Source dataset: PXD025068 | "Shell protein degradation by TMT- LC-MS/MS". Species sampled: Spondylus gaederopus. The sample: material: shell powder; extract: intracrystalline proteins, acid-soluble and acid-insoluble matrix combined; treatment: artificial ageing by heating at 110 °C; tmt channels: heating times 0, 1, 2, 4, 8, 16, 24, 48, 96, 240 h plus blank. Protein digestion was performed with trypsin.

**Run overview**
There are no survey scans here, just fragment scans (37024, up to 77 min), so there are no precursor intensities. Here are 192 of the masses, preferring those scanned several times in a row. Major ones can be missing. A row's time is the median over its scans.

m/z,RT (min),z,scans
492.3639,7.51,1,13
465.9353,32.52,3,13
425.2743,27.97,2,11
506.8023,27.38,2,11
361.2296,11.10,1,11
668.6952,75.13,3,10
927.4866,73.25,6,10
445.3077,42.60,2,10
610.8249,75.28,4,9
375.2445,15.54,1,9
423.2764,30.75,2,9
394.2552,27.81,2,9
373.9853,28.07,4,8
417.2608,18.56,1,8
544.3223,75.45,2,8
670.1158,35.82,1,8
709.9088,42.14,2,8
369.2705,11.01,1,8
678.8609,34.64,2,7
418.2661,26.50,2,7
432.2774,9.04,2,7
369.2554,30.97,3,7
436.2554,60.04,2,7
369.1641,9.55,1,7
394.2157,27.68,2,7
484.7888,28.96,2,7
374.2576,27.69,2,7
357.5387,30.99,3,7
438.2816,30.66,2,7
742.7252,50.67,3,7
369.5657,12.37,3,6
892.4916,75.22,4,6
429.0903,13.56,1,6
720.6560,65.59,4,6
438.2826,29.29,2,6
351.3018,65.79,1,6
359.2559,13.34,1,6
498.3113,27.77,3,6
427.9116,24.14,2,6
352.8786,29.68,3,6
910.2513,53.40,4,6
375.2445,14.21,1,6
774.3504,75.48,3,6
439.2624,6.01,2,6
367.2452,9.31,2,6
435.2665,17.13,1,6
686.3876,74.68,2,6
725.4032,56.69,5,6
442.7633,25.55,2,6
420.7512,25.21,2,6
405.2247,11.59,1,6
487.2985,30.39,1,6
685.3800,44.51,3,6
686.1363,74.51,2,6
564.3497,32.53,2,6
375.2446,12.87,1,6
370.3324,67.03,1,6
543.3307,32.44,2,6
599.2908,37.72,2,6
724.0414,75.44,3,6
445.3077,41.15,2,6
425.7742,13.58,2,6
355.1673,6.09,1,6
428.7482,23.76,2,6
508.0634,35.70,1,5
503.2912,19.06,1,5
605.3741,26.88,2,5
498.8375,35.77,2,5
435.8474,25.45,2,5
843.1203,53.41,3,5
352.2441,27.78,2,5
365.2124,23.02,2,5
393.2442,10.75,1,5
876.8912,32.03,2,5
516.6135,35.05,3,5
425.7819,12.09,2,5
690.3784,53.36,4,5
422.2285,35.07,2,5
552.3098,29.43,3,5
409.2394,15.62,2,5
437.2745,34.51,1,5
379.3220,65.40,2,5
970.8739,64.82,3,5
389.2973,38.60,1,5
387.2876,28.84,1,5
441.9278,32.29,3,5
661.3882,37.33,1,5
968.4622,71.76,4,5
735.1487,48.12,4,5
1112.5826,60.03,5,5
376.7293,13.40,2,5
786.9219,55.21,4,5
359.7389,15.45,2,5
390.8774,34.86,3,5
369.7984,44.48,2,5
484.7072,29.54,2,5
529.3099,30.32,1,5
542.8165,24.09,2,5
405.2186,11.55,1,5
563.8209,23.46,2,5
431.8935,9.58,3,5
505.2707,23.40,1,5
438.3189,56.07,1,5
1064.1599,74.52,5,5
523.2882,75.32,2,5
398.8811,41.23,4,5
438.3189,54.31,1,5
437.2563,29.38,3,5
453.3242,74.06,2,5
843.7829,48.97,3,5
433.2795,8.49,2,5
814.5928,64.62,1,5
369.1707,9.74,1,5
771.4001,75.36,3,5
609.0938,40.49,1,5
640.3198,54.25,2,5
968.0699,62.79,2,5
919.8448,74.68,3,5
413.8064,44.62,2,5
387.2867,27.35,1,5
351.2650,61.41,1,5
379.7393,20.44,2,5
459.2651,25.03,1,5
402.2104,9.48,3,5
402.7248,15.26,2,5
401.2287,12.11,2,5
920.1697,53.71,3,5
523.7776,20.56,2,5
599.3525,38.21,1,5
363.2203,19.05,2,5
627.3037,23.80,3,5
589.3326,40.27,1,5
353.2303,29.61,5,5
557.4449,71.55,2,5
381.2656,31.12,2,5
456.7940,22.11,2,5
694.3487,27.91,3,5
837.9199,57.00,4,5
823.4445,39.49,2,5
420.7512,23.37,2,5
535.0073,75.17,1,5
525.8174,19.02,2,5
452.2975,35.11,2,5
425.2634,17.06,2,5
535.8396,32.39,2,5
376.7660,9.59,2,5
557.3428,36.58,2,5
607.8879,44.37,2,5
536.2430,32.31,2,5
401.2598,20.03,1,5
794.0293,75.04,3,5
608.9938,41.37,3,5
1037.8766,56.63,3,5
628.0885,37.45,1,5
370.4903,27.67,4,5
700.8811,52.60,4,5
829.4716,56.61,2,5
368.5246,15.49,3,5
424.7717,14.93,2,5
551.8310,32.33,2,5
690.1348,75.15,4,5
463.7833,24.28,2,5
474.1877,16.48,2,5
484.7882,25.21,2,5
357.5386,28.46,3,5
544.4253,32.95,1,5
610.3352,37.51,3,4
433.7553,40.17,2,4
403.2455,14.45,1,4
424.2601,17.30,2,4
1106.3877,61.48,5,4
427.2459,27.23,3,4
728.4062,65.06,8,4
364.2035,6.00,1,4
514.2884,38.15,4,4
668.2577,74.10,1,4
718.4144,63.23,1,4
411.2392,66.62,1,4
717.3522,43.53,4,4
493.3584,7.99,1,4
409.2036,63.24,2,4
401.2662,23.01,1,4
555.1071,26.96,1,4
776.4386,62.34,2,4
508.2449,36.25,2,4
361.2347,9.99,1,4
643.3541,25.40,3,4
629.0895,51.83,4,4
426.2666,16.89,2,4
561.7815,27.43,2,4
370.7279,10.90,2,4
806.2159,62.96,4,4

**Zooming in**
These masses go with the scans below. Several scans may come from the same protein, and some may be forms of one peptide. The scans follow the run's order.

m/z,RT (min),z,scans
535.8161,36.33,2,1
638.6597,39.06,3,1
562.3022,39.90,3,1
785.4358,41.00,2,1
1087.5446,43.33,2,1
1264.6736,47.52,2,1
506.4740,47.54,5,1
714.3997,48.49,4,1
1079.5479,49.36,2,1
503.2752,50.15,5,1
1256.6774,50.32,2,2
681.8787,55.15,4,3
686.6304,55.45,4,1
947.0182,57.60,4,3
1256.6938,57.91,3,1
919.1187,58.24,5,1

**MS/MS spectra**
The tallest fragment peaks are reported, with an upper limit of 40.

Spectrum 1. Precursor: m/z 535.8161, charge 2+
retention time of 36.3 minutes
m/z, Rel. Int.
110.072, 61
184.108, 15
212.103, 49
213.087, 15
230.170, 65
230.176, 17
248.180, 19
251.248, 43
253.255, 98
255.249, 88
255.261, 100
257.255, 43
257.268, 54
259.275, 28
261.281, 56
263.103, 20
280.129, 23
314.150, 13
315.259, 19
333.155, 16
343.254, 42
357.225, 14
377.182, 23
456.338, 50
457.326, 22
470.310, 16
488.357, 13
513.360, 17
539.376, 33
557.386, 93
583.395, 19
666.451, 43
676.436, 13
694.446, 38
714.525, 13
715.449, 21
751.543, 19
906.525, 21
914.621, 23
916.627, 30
Peak annotations: 280.129 y2, 377.182 y3, 343.254 b1, 456.338 b2, 557.386 b3, 694.446 b4, 263.103 y2-NH3, 539.376 b3-H2O, 676.436 b4-H2O, 315.259 a1, 666.451 a4, 110.072 immonium H, 230.170 tag ion
Interpretation: (+229.16)-IITHPNF (prob. 0.98)
From: Trypsin (P00761, Sus scrofa), a common contaminant

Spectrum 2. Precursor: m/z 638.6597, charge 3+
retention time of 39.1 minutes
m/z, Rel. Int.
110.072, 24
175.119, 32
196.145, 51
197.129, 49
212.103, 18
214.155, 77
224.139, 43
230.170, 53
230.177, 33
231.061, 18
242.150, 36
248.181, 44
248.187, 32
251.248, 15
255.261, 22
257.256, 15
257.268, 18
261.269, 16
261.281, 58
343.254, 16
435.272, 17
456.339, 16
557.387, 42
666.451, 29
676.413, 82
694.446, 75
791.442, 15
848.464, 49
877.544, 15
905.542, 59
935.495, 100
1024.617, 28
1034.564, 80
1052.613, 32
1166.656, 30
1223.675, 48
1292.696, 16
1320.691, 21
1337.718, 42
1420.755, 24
Against scan 1, this peptide measures about 843.34 Da heavier. Shared peaks include that scan's b1, b2, b3 and b4.
Peak annotations: 343.254 b1, 456.339 b2, 557.387 b3, 694.446 b4, 905.542 b6, 1052.613 b7, 1166.656 b8, 1223.675 b9, 1337.718 b10, 231.061 y2-NH3, 1320.691 b10-NH3, 1420.755 b11-H2O, 666.451 a4, 877.544 a6, 1024.617 a7, 110.072 immonium H, 230.170 tag ion
Interpretation: (+229.16)-IITHPNFNGNTLDND (prob. 0.99)
From: Trypsin (P00761, Sus scrofa), a common contaminant

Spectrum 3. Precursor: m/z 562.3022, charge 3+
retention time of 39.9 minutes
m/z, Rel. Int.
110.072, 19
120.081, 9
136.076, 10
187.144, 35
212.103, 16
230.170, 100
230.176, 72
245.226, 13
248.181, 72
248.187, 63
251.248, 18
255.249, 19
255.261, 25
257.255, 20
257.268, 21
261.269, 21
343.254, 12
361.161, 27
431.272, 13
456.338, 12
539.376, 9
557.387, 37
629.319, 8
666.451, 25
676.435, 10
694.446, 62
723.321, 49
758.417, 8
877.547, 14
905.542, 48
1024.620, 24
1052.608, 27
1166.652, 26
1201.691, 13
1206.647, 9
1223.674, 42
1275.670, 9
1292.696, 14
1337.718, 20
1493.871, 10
Relative to scan 2, the neutral mass is about 229.07 Da lighter. Recurring here: that scan's b2, b3, b4, b6, b7, b8, b9 and b10.
Peak annotations: 343.254 b1, 456.338 b2, 557.387 b3, 694.446 b4, 905.542 b6, 1052.608 b7, 1166.652 b8, 1223.674 b9, 1337.718 b10, 539.376 b3-H2O, 676.435 b4-H2O, 1206.647 b9-NH3, 666.451 a4, 877.547 a6, 1024.620 a7, 110.072 immonium H, 120.081 immonium F, 230.170 tag ion
Interpretation: (+229.16)-IITHPNFNGNTLD (prob. 0.99)
From: Trypsin (P00761, Sus scrofa), a common contaminant

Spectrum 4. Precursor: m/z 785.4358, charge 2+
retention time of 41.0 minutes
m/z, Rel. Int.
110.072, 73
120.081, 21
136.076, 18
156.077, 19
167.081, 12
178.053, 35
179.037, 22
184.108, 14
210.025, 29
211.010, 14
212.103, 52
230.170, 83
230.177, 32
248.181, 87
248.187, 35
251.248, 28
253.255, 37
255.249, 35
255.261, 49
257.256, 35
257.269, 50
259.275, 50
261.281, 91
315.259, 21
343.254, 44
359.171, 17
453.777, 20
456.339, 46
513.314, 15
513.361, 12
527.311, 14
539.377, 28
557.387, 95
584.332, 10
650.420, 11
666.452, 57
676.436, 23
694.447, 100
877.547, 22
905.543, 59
Against scan 3, the neutral mass is about 115.03 Da lighter. The peaks in common include that scan's b1, b2, b3, b4 and b6.
Peak annotations: 343.254 b1, 456.339 b2, 557.387 b3, 694.447 b4, 905.543 b6, 539.377 b3-H2O, 676.436 b4-H2O, 315.259 a1, 666.452 a4, 877.547 a6, 359.171 int. PNF, 110.072 immonium H, 120.081 immonium F, 230.170 tag ion
Interpretation: (+229.16)-IITHPNFNGNTL (prob. 0.65)
From: Trypsin (P00761, Sus scrofa), a common contaminant, if the peptide is right

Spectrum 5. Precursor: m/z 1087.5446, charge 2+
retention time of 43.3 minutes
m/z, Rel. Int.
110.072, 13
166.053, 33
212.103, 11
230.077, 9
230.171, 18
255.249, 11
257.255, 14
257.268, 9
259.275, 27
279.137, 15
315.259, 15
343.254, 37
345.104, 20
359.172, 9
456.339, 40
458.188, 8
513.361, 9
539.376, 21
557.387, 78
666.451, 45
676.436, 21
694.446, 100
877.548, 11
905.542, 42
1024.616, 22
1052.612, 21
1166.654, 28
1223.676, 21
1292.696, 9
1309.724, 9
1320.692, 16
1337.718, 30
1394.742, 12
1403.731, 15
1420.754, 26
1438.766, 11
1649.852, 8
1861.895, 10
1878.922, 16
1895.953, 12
Relative to scan 2, this peptide measures about 260.12 Da heavier. Shared peaks include scan 2's b2, b3, b4, b6, b7, b8, b9 and b10.
Peak annotations: 166.053 y1, 279.137 y2, 343.254 b1, 456.339 b2, 557.387 b3, 694.446 b4, 905.542 b6, 1052.612 b7, 1166.654 b8, 1223.676 b9, 1337.718 b10, 1438.766 b11, 1895.953 b15, 539.376 b3-H2O, 676.436 b4-H2O, 1320.692 b10-NH3, 1420.754 b11-H2O, 1649.852 b13-NH3, 1878.922 b15-NH3, 315.259 a1, 666.451 a4, 877.548 a6, 1024.616 a7, 1309.724 a10, 212.103 int. PN, 230.077 int. DN, 345.104 int. DND, 359.172 int. PNF, 458.188 int. LDND, 110.072 immonium H, 230.171 tag ion
Interpretation: (+229.16)-IITHPNFNGNTLDNDIM(+15.99) (prob. 0.99)
From: Trypsin (P00761, Sus scrofa), a common contaminant

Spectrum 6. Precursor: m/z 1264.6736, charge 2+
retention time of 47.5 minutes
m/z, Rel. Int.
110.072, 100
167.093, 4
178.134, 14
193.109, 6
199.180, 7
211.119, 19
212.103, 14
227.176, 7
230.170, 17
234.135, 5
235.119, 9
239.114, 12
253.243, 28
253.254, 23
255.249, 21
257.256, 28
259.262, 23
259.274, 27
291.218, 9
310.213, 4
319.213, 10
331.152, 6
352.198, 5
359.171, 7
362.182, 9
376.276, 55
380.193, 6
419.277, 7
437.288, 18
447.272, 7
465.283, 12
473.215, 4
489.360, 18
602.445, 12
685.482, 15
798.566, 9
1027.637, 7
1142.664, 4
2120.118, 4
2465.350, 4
Peak annotations: 376.276 y1, 489.360 y2, 602.445 y3, 227.176 b2, 465.283 b4, 685.482 y4-CH4SO, 798.566 y5-CH4SO, 1027.637 y7-CH4SO, 1142.664 y8-CH4SO, 310.213 b3-H2O, 447.272 b4-H2O, 199.180 a2, 437.288 a4, 352.198 int. ITH, 359.171 int. PNF, 473.215 int. PNFN, 110.072 immonium H, 230.170 tag ion
Interpretation: IITHPNFNGNTLDNDIM(+15.99)LIK(+229.16) (prob. 0.90)
From: Trypsin (P00761, Sus scrofa), a common contaminant

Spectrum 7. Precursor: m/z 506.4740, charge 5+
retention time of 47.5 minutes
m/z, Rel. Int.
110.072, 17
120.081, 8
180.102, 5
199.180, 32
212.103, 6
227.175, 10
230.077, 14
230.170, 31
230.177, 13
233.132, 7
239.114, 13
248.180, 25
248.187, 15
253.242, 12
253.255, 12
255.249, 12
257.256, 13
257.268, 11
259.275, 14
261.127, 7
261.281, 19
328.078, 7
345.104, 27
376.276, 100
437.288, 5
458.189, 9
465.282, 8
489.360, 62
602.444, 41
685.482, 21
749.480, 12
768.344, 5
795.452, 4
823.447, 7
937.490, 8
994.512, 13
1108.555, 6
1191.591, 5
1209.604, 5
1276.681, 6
The same neutral mass as scan 6, at another charge and at about the same time. The peaks in common include that scan's b2, b4, y1, y2 and y3.
Peak annotations: 376.276 y1, 489.360 y2, 602.444 y3, 749.480 y4, 227.175 b2, 465.282 b4, 823.447 b7, 937.490 b8, 994.512 b9, 1108.555 b10, 1209.604 b11, 685.482 y4-CH4SO, 1191.591 b11-H2O, 199.180 a2, 437.288 a4, 795.452 a7, 212.103 int. PN, 230.077 int. DN, 233.132 int. IM(+15.99)-CO, 239.114 int. TH, 261.127 int. IM(+15.99), 345.104 int. DND, 458.189 int. LDND, 110.072 immonium H, 120.081 immonium F, 230.170 tag ion
Interpretation: IITHPNFNGNTLDNDIM(+15.99)LIK(+229.16) (prob. 0.99)
From: Trypsin (P00761, Sus scrofa), a common contaminant

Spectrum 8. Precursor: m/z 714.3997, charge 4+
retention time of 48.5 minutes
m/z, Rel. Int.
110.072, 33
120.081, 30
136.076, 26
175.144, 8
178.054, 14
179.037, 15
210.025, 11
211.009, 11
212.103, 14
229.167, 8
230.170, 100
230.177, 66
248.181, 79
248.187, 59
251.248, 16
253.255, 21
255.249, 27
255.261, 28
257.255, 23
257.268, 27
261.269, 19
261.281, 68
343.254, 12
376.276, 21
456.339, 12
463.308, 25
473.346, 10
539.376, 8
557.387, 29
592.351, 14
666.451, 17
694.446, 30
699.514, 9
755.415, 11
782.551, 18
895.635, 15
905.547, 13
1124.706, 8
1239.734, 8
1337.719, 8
Against scan 2, the neutral mass is about 940.61 Da heavier. Recurring here: that scan's b1, b2, b3, b4, b6 and b10.
Peak annotations: 343.254 b1, 456.339 b2, 557.387 b3, 694.446 b4, 905.547 b6, 1337.719 b10, 539.376 b3-H2O, 666.451 a4, 110.072 immonium H, 120.081 immonium F, 230.170 tag ion
Interpretation: (+229.16)-IITHPNFNGNTLDNDIMLIK(+229.16)L (prob. 0.75)
From: Trypsin (P00761, Sus scrofa), a common contaminant, if the peptide is right

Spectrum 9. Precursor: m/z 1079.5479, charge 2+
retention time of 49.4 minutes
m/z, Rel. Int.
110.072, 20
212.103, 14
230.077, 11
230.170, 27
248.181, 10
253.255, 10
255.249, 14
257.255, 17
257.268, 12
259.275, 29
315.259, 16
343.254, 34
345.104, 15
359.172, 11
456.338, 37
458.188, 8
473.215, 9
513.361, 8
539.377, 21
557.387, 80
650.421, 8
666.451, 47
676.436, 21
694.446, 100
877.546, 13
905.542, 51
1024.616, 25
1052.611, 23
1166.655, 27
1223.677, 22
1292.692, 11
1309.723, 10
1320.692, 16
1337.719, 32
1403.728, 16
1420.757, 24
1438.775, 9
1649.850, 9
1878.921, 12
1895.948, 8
Compared with scan 5, this peptide measures about 15.99 Da lighter. The peaks in common include that scan's b4, b6, b7, b8, b9, b10, b11 and b15.
Peak annotations: 343.254 b1, 456.338 b2, 557.387 b3, 694.446 b4, 905.542 b6, 1052.611 b7, 1166.655 b8, 1223.677 b9, 1337.719 b10, 1438.775 b11, 1895.948 b15, 539.377 b3-H2O, 676.436 b4-H2O, 1320.692 b10-NH3, 1420.757 b11-H2O, 1649.850 b13-NH3, 1878.921 b15-NH3, 315.259 a1, 666.451 a4, 877.546 a6, 1024.616 a7, 1309.723 a10, 212.103 int. PN, 230.077 int. DN, 345.104 int. DND, 359.172 int. PNF, 458.188 int. LDND, 473.215 int. PNFN, 110.072 immonium H, 230.170 tag ion
Interpretation: (+229.16)-IITHPNFNGNTLDNDIM (prob. 0.99)
From: Trypsin (P00761, Sus scrofa), a common contaminant

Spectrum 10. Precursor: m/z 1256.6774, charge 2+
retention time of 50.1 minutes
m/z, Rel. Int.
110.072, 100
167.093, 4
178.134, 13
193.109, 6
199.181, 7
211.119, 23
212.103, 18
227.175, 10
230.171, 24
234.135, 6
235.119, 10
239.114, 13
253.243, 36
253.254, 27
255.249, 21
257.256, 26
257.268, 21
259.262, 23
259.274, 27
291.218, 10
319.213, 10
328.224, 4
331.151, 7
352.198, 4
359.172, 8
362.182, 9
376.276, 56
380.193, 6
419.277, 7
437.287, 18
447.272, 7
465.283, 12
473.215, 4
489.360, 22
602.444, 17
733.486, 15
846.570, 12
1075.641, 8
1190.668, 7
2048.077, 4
Compared with scan 6, this peptide measures about 15.99 Da lighter. The peaks in common include that scan's b2, b4, y1, y2 and y3.
Peak annotations: 376.276 y1, 489.360 y2, 602.444 y3, 733.486 y4, 846.570 y5, 1075.641 y7, 1190.668 y8, 2048.077 y16, 227.175 b2, 328.224 b3, 465.283 b4, 447.272 b4-H2O, 199.181 a2, 437.287 a4, 211.119 int. TH-CO, 212.103 int. PN, 235.119 int. HP, 239.114 int. TH, 352.198 int. ITH, 359.172 int. PNF, 473.215 int. PNFN, 110.072 immonium H, 230.171 tag ion
Interpretation: IITHPNFNGNTLDNDIMLIK(+229.16) (prob. 0.99)
From: Trypsin (P00761, Sus scrofa), a common contaminant

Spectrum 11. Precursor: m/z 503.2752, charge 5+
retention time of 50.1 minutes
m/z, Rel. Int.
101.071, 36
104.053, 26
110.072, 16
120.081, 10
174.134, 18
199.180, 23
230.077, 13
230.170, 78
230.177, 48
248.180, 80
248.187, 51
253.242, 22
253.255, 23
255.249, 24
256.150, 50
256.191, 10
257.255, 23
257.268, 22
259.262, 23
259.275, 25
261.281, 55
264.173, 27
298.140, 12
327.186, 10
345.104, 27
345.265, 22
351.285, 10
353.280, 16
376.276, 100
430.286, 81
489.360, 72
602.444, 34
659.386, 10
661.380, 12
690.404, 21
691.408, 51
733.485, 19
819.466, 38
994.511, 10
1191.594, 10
The same neutral mass as scan 10, in a different charge state and at about the same time. Shared peaks include scan 10's y1, y2, y3 and y4.
Peak annotations: 376.276 y1, 489.360 y2, 602.444 y3, 733.485 y4, 994.511 b9, 1191.594 b11-H2O, 199.180 a2, 345.104 int. DND, 104.053 immonium M, 110.072 immonium H, 120.081 immonium F, 230.170 tag ion
Interpretation: IITHPNFNGNTLDNDIMLIK(+229.16) (prob. 0.90)
From: Trypsin (P00761, Sus scrofa), a common contaminant

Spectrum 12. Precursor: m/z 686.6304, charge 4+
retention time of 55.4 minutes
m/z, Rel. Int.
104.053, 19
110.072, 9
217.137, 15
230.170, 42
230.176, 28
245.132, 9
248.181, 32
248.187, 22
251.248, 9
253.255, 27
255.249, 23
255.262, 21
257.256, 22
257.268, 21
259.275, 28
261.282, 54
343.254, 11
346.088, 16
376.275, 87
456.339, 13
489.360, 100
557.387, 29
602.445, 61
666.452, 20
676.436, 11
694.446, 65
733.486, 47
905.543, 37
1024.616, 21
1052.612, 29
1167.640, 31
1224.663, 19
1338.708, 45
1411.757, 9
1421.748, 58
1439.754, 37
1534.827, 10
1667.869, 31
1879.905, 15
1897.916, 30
Peak annotations: 376.275 y1, 489.360 y2, 602.445 y3, 733.486 y4, 343.254 b1, 456.339 b2, 557.387 b3, 694.446 b4, 905.543 b6, 1052.612 b7, 1167.640 b8, 1224.663 b9, 1338.708 b10, 1439.754 b11, 1667.869 b13, 676.436 b4-H2O, 1421.748 b11-H2O, 1534.827 b12-H2O, 1879.905 b15-NH3, 666.452 a4, 1024.616 a7, 1411.757 a11, 217.137 int. IM-CO, 245.132 int. IM, 104.053 immonium M, 110.072 immonium H, 230.170 tag ion
Interpretation: (+229.16)-IITHPNFN(+0.98)GNTLDNDIMLIK(+229.16) isolated at M+1 (prob. 0.85) or (+229.16)-IITHPNFN(+0.98)GNTLDN(+0.98)DIMLIK(+229.16) (prob. 0.05)
The 1 Da shift has two readings: isotope or deamidation.
From: Trypsin (P00761, Sus scrofa), a common contaminant

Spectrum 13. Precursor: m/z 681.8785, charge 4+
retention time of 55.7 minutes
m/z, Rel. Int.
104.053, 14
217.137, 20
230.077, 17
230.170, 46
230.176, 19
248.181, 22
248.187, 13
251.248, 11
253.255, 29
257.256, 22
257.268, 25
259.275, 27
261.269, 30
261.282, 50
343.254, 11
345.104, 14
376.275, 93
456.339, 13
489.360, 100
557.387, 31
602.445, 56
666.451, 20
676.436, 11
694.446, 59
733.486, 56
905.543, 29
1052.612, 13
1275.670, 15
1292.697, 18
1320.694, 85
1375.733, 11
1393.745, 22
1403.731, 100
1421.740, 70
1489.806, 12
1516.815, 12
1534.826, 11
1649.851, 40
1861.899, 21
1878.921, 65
Peak annotations: 376.275 y1, 489.360 y2, 602.445 y3, 733.486 y4, 343.254 b1, 456.339 b2, 557.387 b3, 694.446 b4, 905.543 b6, 1052.612 b7, 1320.694 b10, 1421.740 b11, 1534.826 b12, 1649.851 b13, 1878.921 b15, 676.436 b4-H2O, 1403.731 b11-H2O, 1516.815 b12-H2O, 1861.899 b15-NH3, 666.451 a4, 1292.697 a10, 1393.745 a11, 230.077 int. DN, 345.104 int. DND, 104.053 immonium M, 230.170 tag ion
Interpretation: (+229.16)-IITHPNFNGN(-17.03)TLDNDIMLIK(+229.16) (prob. 0.35) or (+229.16)-IITHPNFN(-17.03)GNTLDNDIMLIK(+229.16) (prob. 0.35)
The doubt is over which residue is modified.
From: Trypsin (P00761, Sus scrofa), a common contaminant, if the peptide is right

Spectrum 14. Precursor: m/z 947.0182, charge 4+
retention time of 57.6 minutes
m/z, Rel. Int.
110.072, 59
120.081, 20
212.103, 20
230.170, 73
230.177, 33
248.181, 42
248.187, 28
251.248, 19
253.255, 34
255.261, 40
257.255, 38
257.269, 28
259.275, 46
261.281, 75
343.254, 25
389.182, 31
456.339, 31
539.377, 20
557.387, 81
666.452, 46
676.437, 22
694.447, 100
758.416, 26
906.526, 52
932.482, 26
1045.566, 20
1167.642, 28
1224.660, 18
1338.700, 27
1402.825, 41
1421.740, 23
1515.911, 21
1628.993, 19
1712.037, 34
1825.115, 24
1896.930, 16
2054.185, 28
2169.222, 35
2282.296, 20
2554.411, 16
Compared with scan 5, this peptide measures about 1610.97 Da heavier. The peaks in common include scan 5's b1, b2, b3 and b4.
Peak annotations: 758.416 y7, 932.482 y9, 1045.566 y10, 1402.825 y11, 1515.911 y12, 1628.993 y13, 343.254 b1, 456.339 b2, 557.387 b3, 694.447 b4, 906.526 b6, 1167.642 b8, 1224.660 b9, 1338.700 b10, 1896.930 b15, 1712.037 y14-CH4SO, 1825.115 y15-CH4SO, 2054.185 y17-CH4SO, 2169.222 y18-CH4SO, 2282.296 y19-CH4SO, 2554.411 y22-CH4SO, 539.377 b3-H2O, 676.437 b4-H2O, 1421.740 b11-H2O, 666.452 a4, 110.072 immonium H, 120.081 immonium F, 230.170 tag ion
Interpretation: (+229.16)-IITHPN(+0.98)FNGNTLDNDIM(+15.99)LIK(+229.16)LSSPATLNSR (prob. 0.80) or (+229.16)-IITHPNFN(+0.98)GNTLDNDIM(+15.99)LIK(+229.16)LSSPATLNSR (prob. 0.20)
The doubt is over which residue is modified.
From: Trypsin (P00761, Sus scrofa), a common contaminant

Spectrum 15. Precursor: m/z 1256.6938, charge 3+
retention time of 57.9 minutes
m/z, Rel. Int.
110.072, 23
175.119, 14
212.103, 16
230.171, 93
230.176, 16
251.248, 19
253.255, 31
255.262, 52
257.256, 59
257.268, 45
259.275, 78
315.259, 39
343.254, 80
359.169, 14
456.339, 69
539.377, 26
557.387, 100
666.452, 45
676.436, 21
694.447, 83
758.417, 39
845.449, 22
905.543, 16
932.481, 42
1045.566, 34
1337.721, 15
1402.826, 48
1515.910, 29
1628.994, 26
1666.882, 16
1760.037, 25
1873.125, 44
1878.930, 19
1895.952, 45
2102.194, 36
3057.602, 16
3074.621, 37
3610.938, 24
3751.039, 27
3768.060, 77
Compared with scan 9, this peptide measures about 1609.98 Da heavier. Recurring here: that scan's b1, b2, b3, b4, b6, b10 and b15.
Peak annotations: 175.119 y1, 758.417 y7, 845.449 y8, 932.481 y9, 1045.566 y10, 1402.826 y11, 1515.910 y12, 1628.994 y13, 1760.037 y14, 1873.125 y15, 2102.194 y17, 3074.621 y26, 343.254 b1, 456.339 b2, 557.387 b3, 694.447 b4, 905.543 b6, 1337.721 b10, 1666.882 b13, 1895.952 b15, 359.169 y3-NH3, 3057.602 y26-NH3, 539.377 b3-H2O, 676.436 b4-H2O, 1878.930 b15-NH3, 315.259 a1, 666.452 a4, 3768.060 precursor, 212.103 int. PN, 110.072 immonium H, 230.171 tag ion
Interpretation: (+229.16)-IITHPNFNGNTLDNDIMLIK(+229.16)LSSPATLNSR (prob. 0.99)
From: Trypsin (P00761, Sus scrofa), a common contaminant

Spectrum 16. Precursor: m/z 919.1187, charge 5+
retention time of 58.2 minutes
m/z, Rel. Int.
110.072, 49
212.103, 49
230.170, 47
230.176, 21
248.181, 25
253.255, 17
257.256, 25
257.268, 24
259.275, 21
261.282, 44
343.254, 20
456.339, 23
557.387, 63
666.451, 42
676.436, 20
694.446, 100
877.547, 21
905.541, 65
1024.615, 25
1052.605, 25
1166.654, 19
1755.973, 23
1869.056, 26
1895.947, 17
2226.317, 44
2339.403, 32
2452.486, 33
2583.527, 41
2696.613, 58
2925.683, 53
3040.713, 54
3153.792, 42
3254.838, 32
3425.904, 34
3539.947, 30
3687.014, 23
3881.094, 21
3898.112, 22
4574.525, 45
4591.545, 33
Relative to scan 15, this peptide measures about 823.50 Da heavier. The peaks in common include that scan's b1, b2, b3, b4, b6 and b15. Moved by the same mass: that scan's y9 to 1755.973 (y17 here), y10 to 1869.056 (y18 here), y11 to 2226.317 (y19 here), y12 to 2339.403 (y20 here), y13 to 2452.486 (y21 here).
Peak annotations: 1755.973 y17, 1869.056 y18, 2226.317 y19, 2339.403 y20, 2452.486 y21, 2583.527 y22, 2696.613 y23, 2925.683 y25, 3040.713 y26, 3153.792 y27, 3254.838 y28, 3425.904 y30, 3539.947 y31, 3687.014 y32, 3898.112 y34, 343.254 b1, 456.339 b2, 557.387 b3, 694.446 b4, 905.541 b6, 1052.605 b7, 1166.654 b8, 1895.947 b15, 3881.094 y34-NH3, 676.436 b4-H2O, 666.451 a4, 877.547 a6, 1024.615 a7, 4591.545 precursor, 212.103 int. PN, 110.072 immonium H, 230.170 tag ion
Interpretation: (+229.16)-IITHPNFNGNTLDNDIMLIK(+229.16)LSSPATLNSRVATVSLPR (prob. 0.90)
From: Trypsin (P00761, Sus scrofa), a common contaminant

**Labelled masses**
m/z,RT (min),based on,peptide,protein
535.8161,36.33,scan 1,(+229.16)-IITHPNF,"Trypsin (P00761) of Sus scrofa, a contaminant"
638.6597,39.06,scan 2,(+229.16)-IITHPNFNGNTLDND,"Trypsin (P00761) of Sus scrofa, a contaminant"
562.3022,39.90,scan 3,(+229.16)-IITHPNFNGNTLD,"Trypsin (P00761) of Sus scrofa, a contaminant"
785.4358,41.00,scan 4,(+229.16)-IITHPNFNGNTL (uncertain),"Trypsin (P00761) of Sus scrofa, a contaminant, if the peptide is right"
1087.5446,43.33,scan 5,(+229.16)-IITHPNFNGNTLDNDIM(+15.99),"Trypsin (P00761) of Sus scrofa, a contaminant"
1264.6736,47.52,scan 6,IITHPNFNGNTLDNDIM(+15.99)LIK(+229.16),"Trypsin (P00761) of Sus scrofa, a contaminant"
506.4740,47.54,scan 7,IITHPNFNGNTLDNDIM(+15.99)LIK(+229.16),"Trypsin (P00761) of Sus scrofa, a contaminant"
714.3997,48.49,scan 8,(+229.16)-IITHPNFNGNTLDNDIMLIK(+229.16)L (uncertain),"Trypsin (P00761) of Sus scrofa, a contaminant, if the peptide is right"
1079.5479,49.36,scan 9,(+229.16)-IITHPNFNGNTLDNDIM,"Trypsin (P00761) of Sus scrofa, a contaminant"
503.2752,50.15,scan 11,IITHPNFNGNTLDNDIMLIK(+229.16),"Trypsin (P00761) of Sus scrofa, a contaminant"
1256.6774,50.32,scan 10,IITHPNFNGNTLDNDIMLIK(+229.16),"Trypsin (P00761) of Sus scrofa, a contaminant"
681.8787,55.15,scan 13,(+229.16)-IITHPNFNGN(-17.03)TLDNDIMLIK(+229.16) (only a guess),"Trypsin (P00761) of Sus scrofa, a contaminant, if the peptide is right"
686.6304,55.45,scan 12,(+229.16)-IITHPNFN(+0.98)GNTLDNDIMLIK(+229.16) isolated at M+1,"Trypsin (P00761) of Sus scrofa, a contaminant"
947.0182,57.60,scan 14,(+229.16)-IITHPN(+0.98)FNGNTLDNDIM(+15.99)LIK(+229.16)LSSPATLNSR (site uncertain),"Trypsin (P00761) of Sus scrofa, a contaminant"
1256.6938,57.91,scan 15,(+229.16)-IITHPNFNGNTLDNDIMLIK(+229.16)LSSPATLNSR,"Trypsin (P00761) of Sus scrofa, a contaminant"
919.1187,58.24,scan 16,(+229.16)-IITHPNFNGNTLDNDIMLIK(+229.16)LSSPATLNSRVATVSLPR,"Trypsin (P00761) of Sus scrofa, a contaminant"

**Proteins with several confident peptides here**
- Scans 1, 2, 3, 5, 6, 7, 9, 10, 11, 12, 14, 15 and 16: 7 peptides of Trypsin (P00761, Sus scrofa), a common contaminant. These scans cover residues 78-115 of its 231 residues. Scans 4, 8 and 13 may belong here too.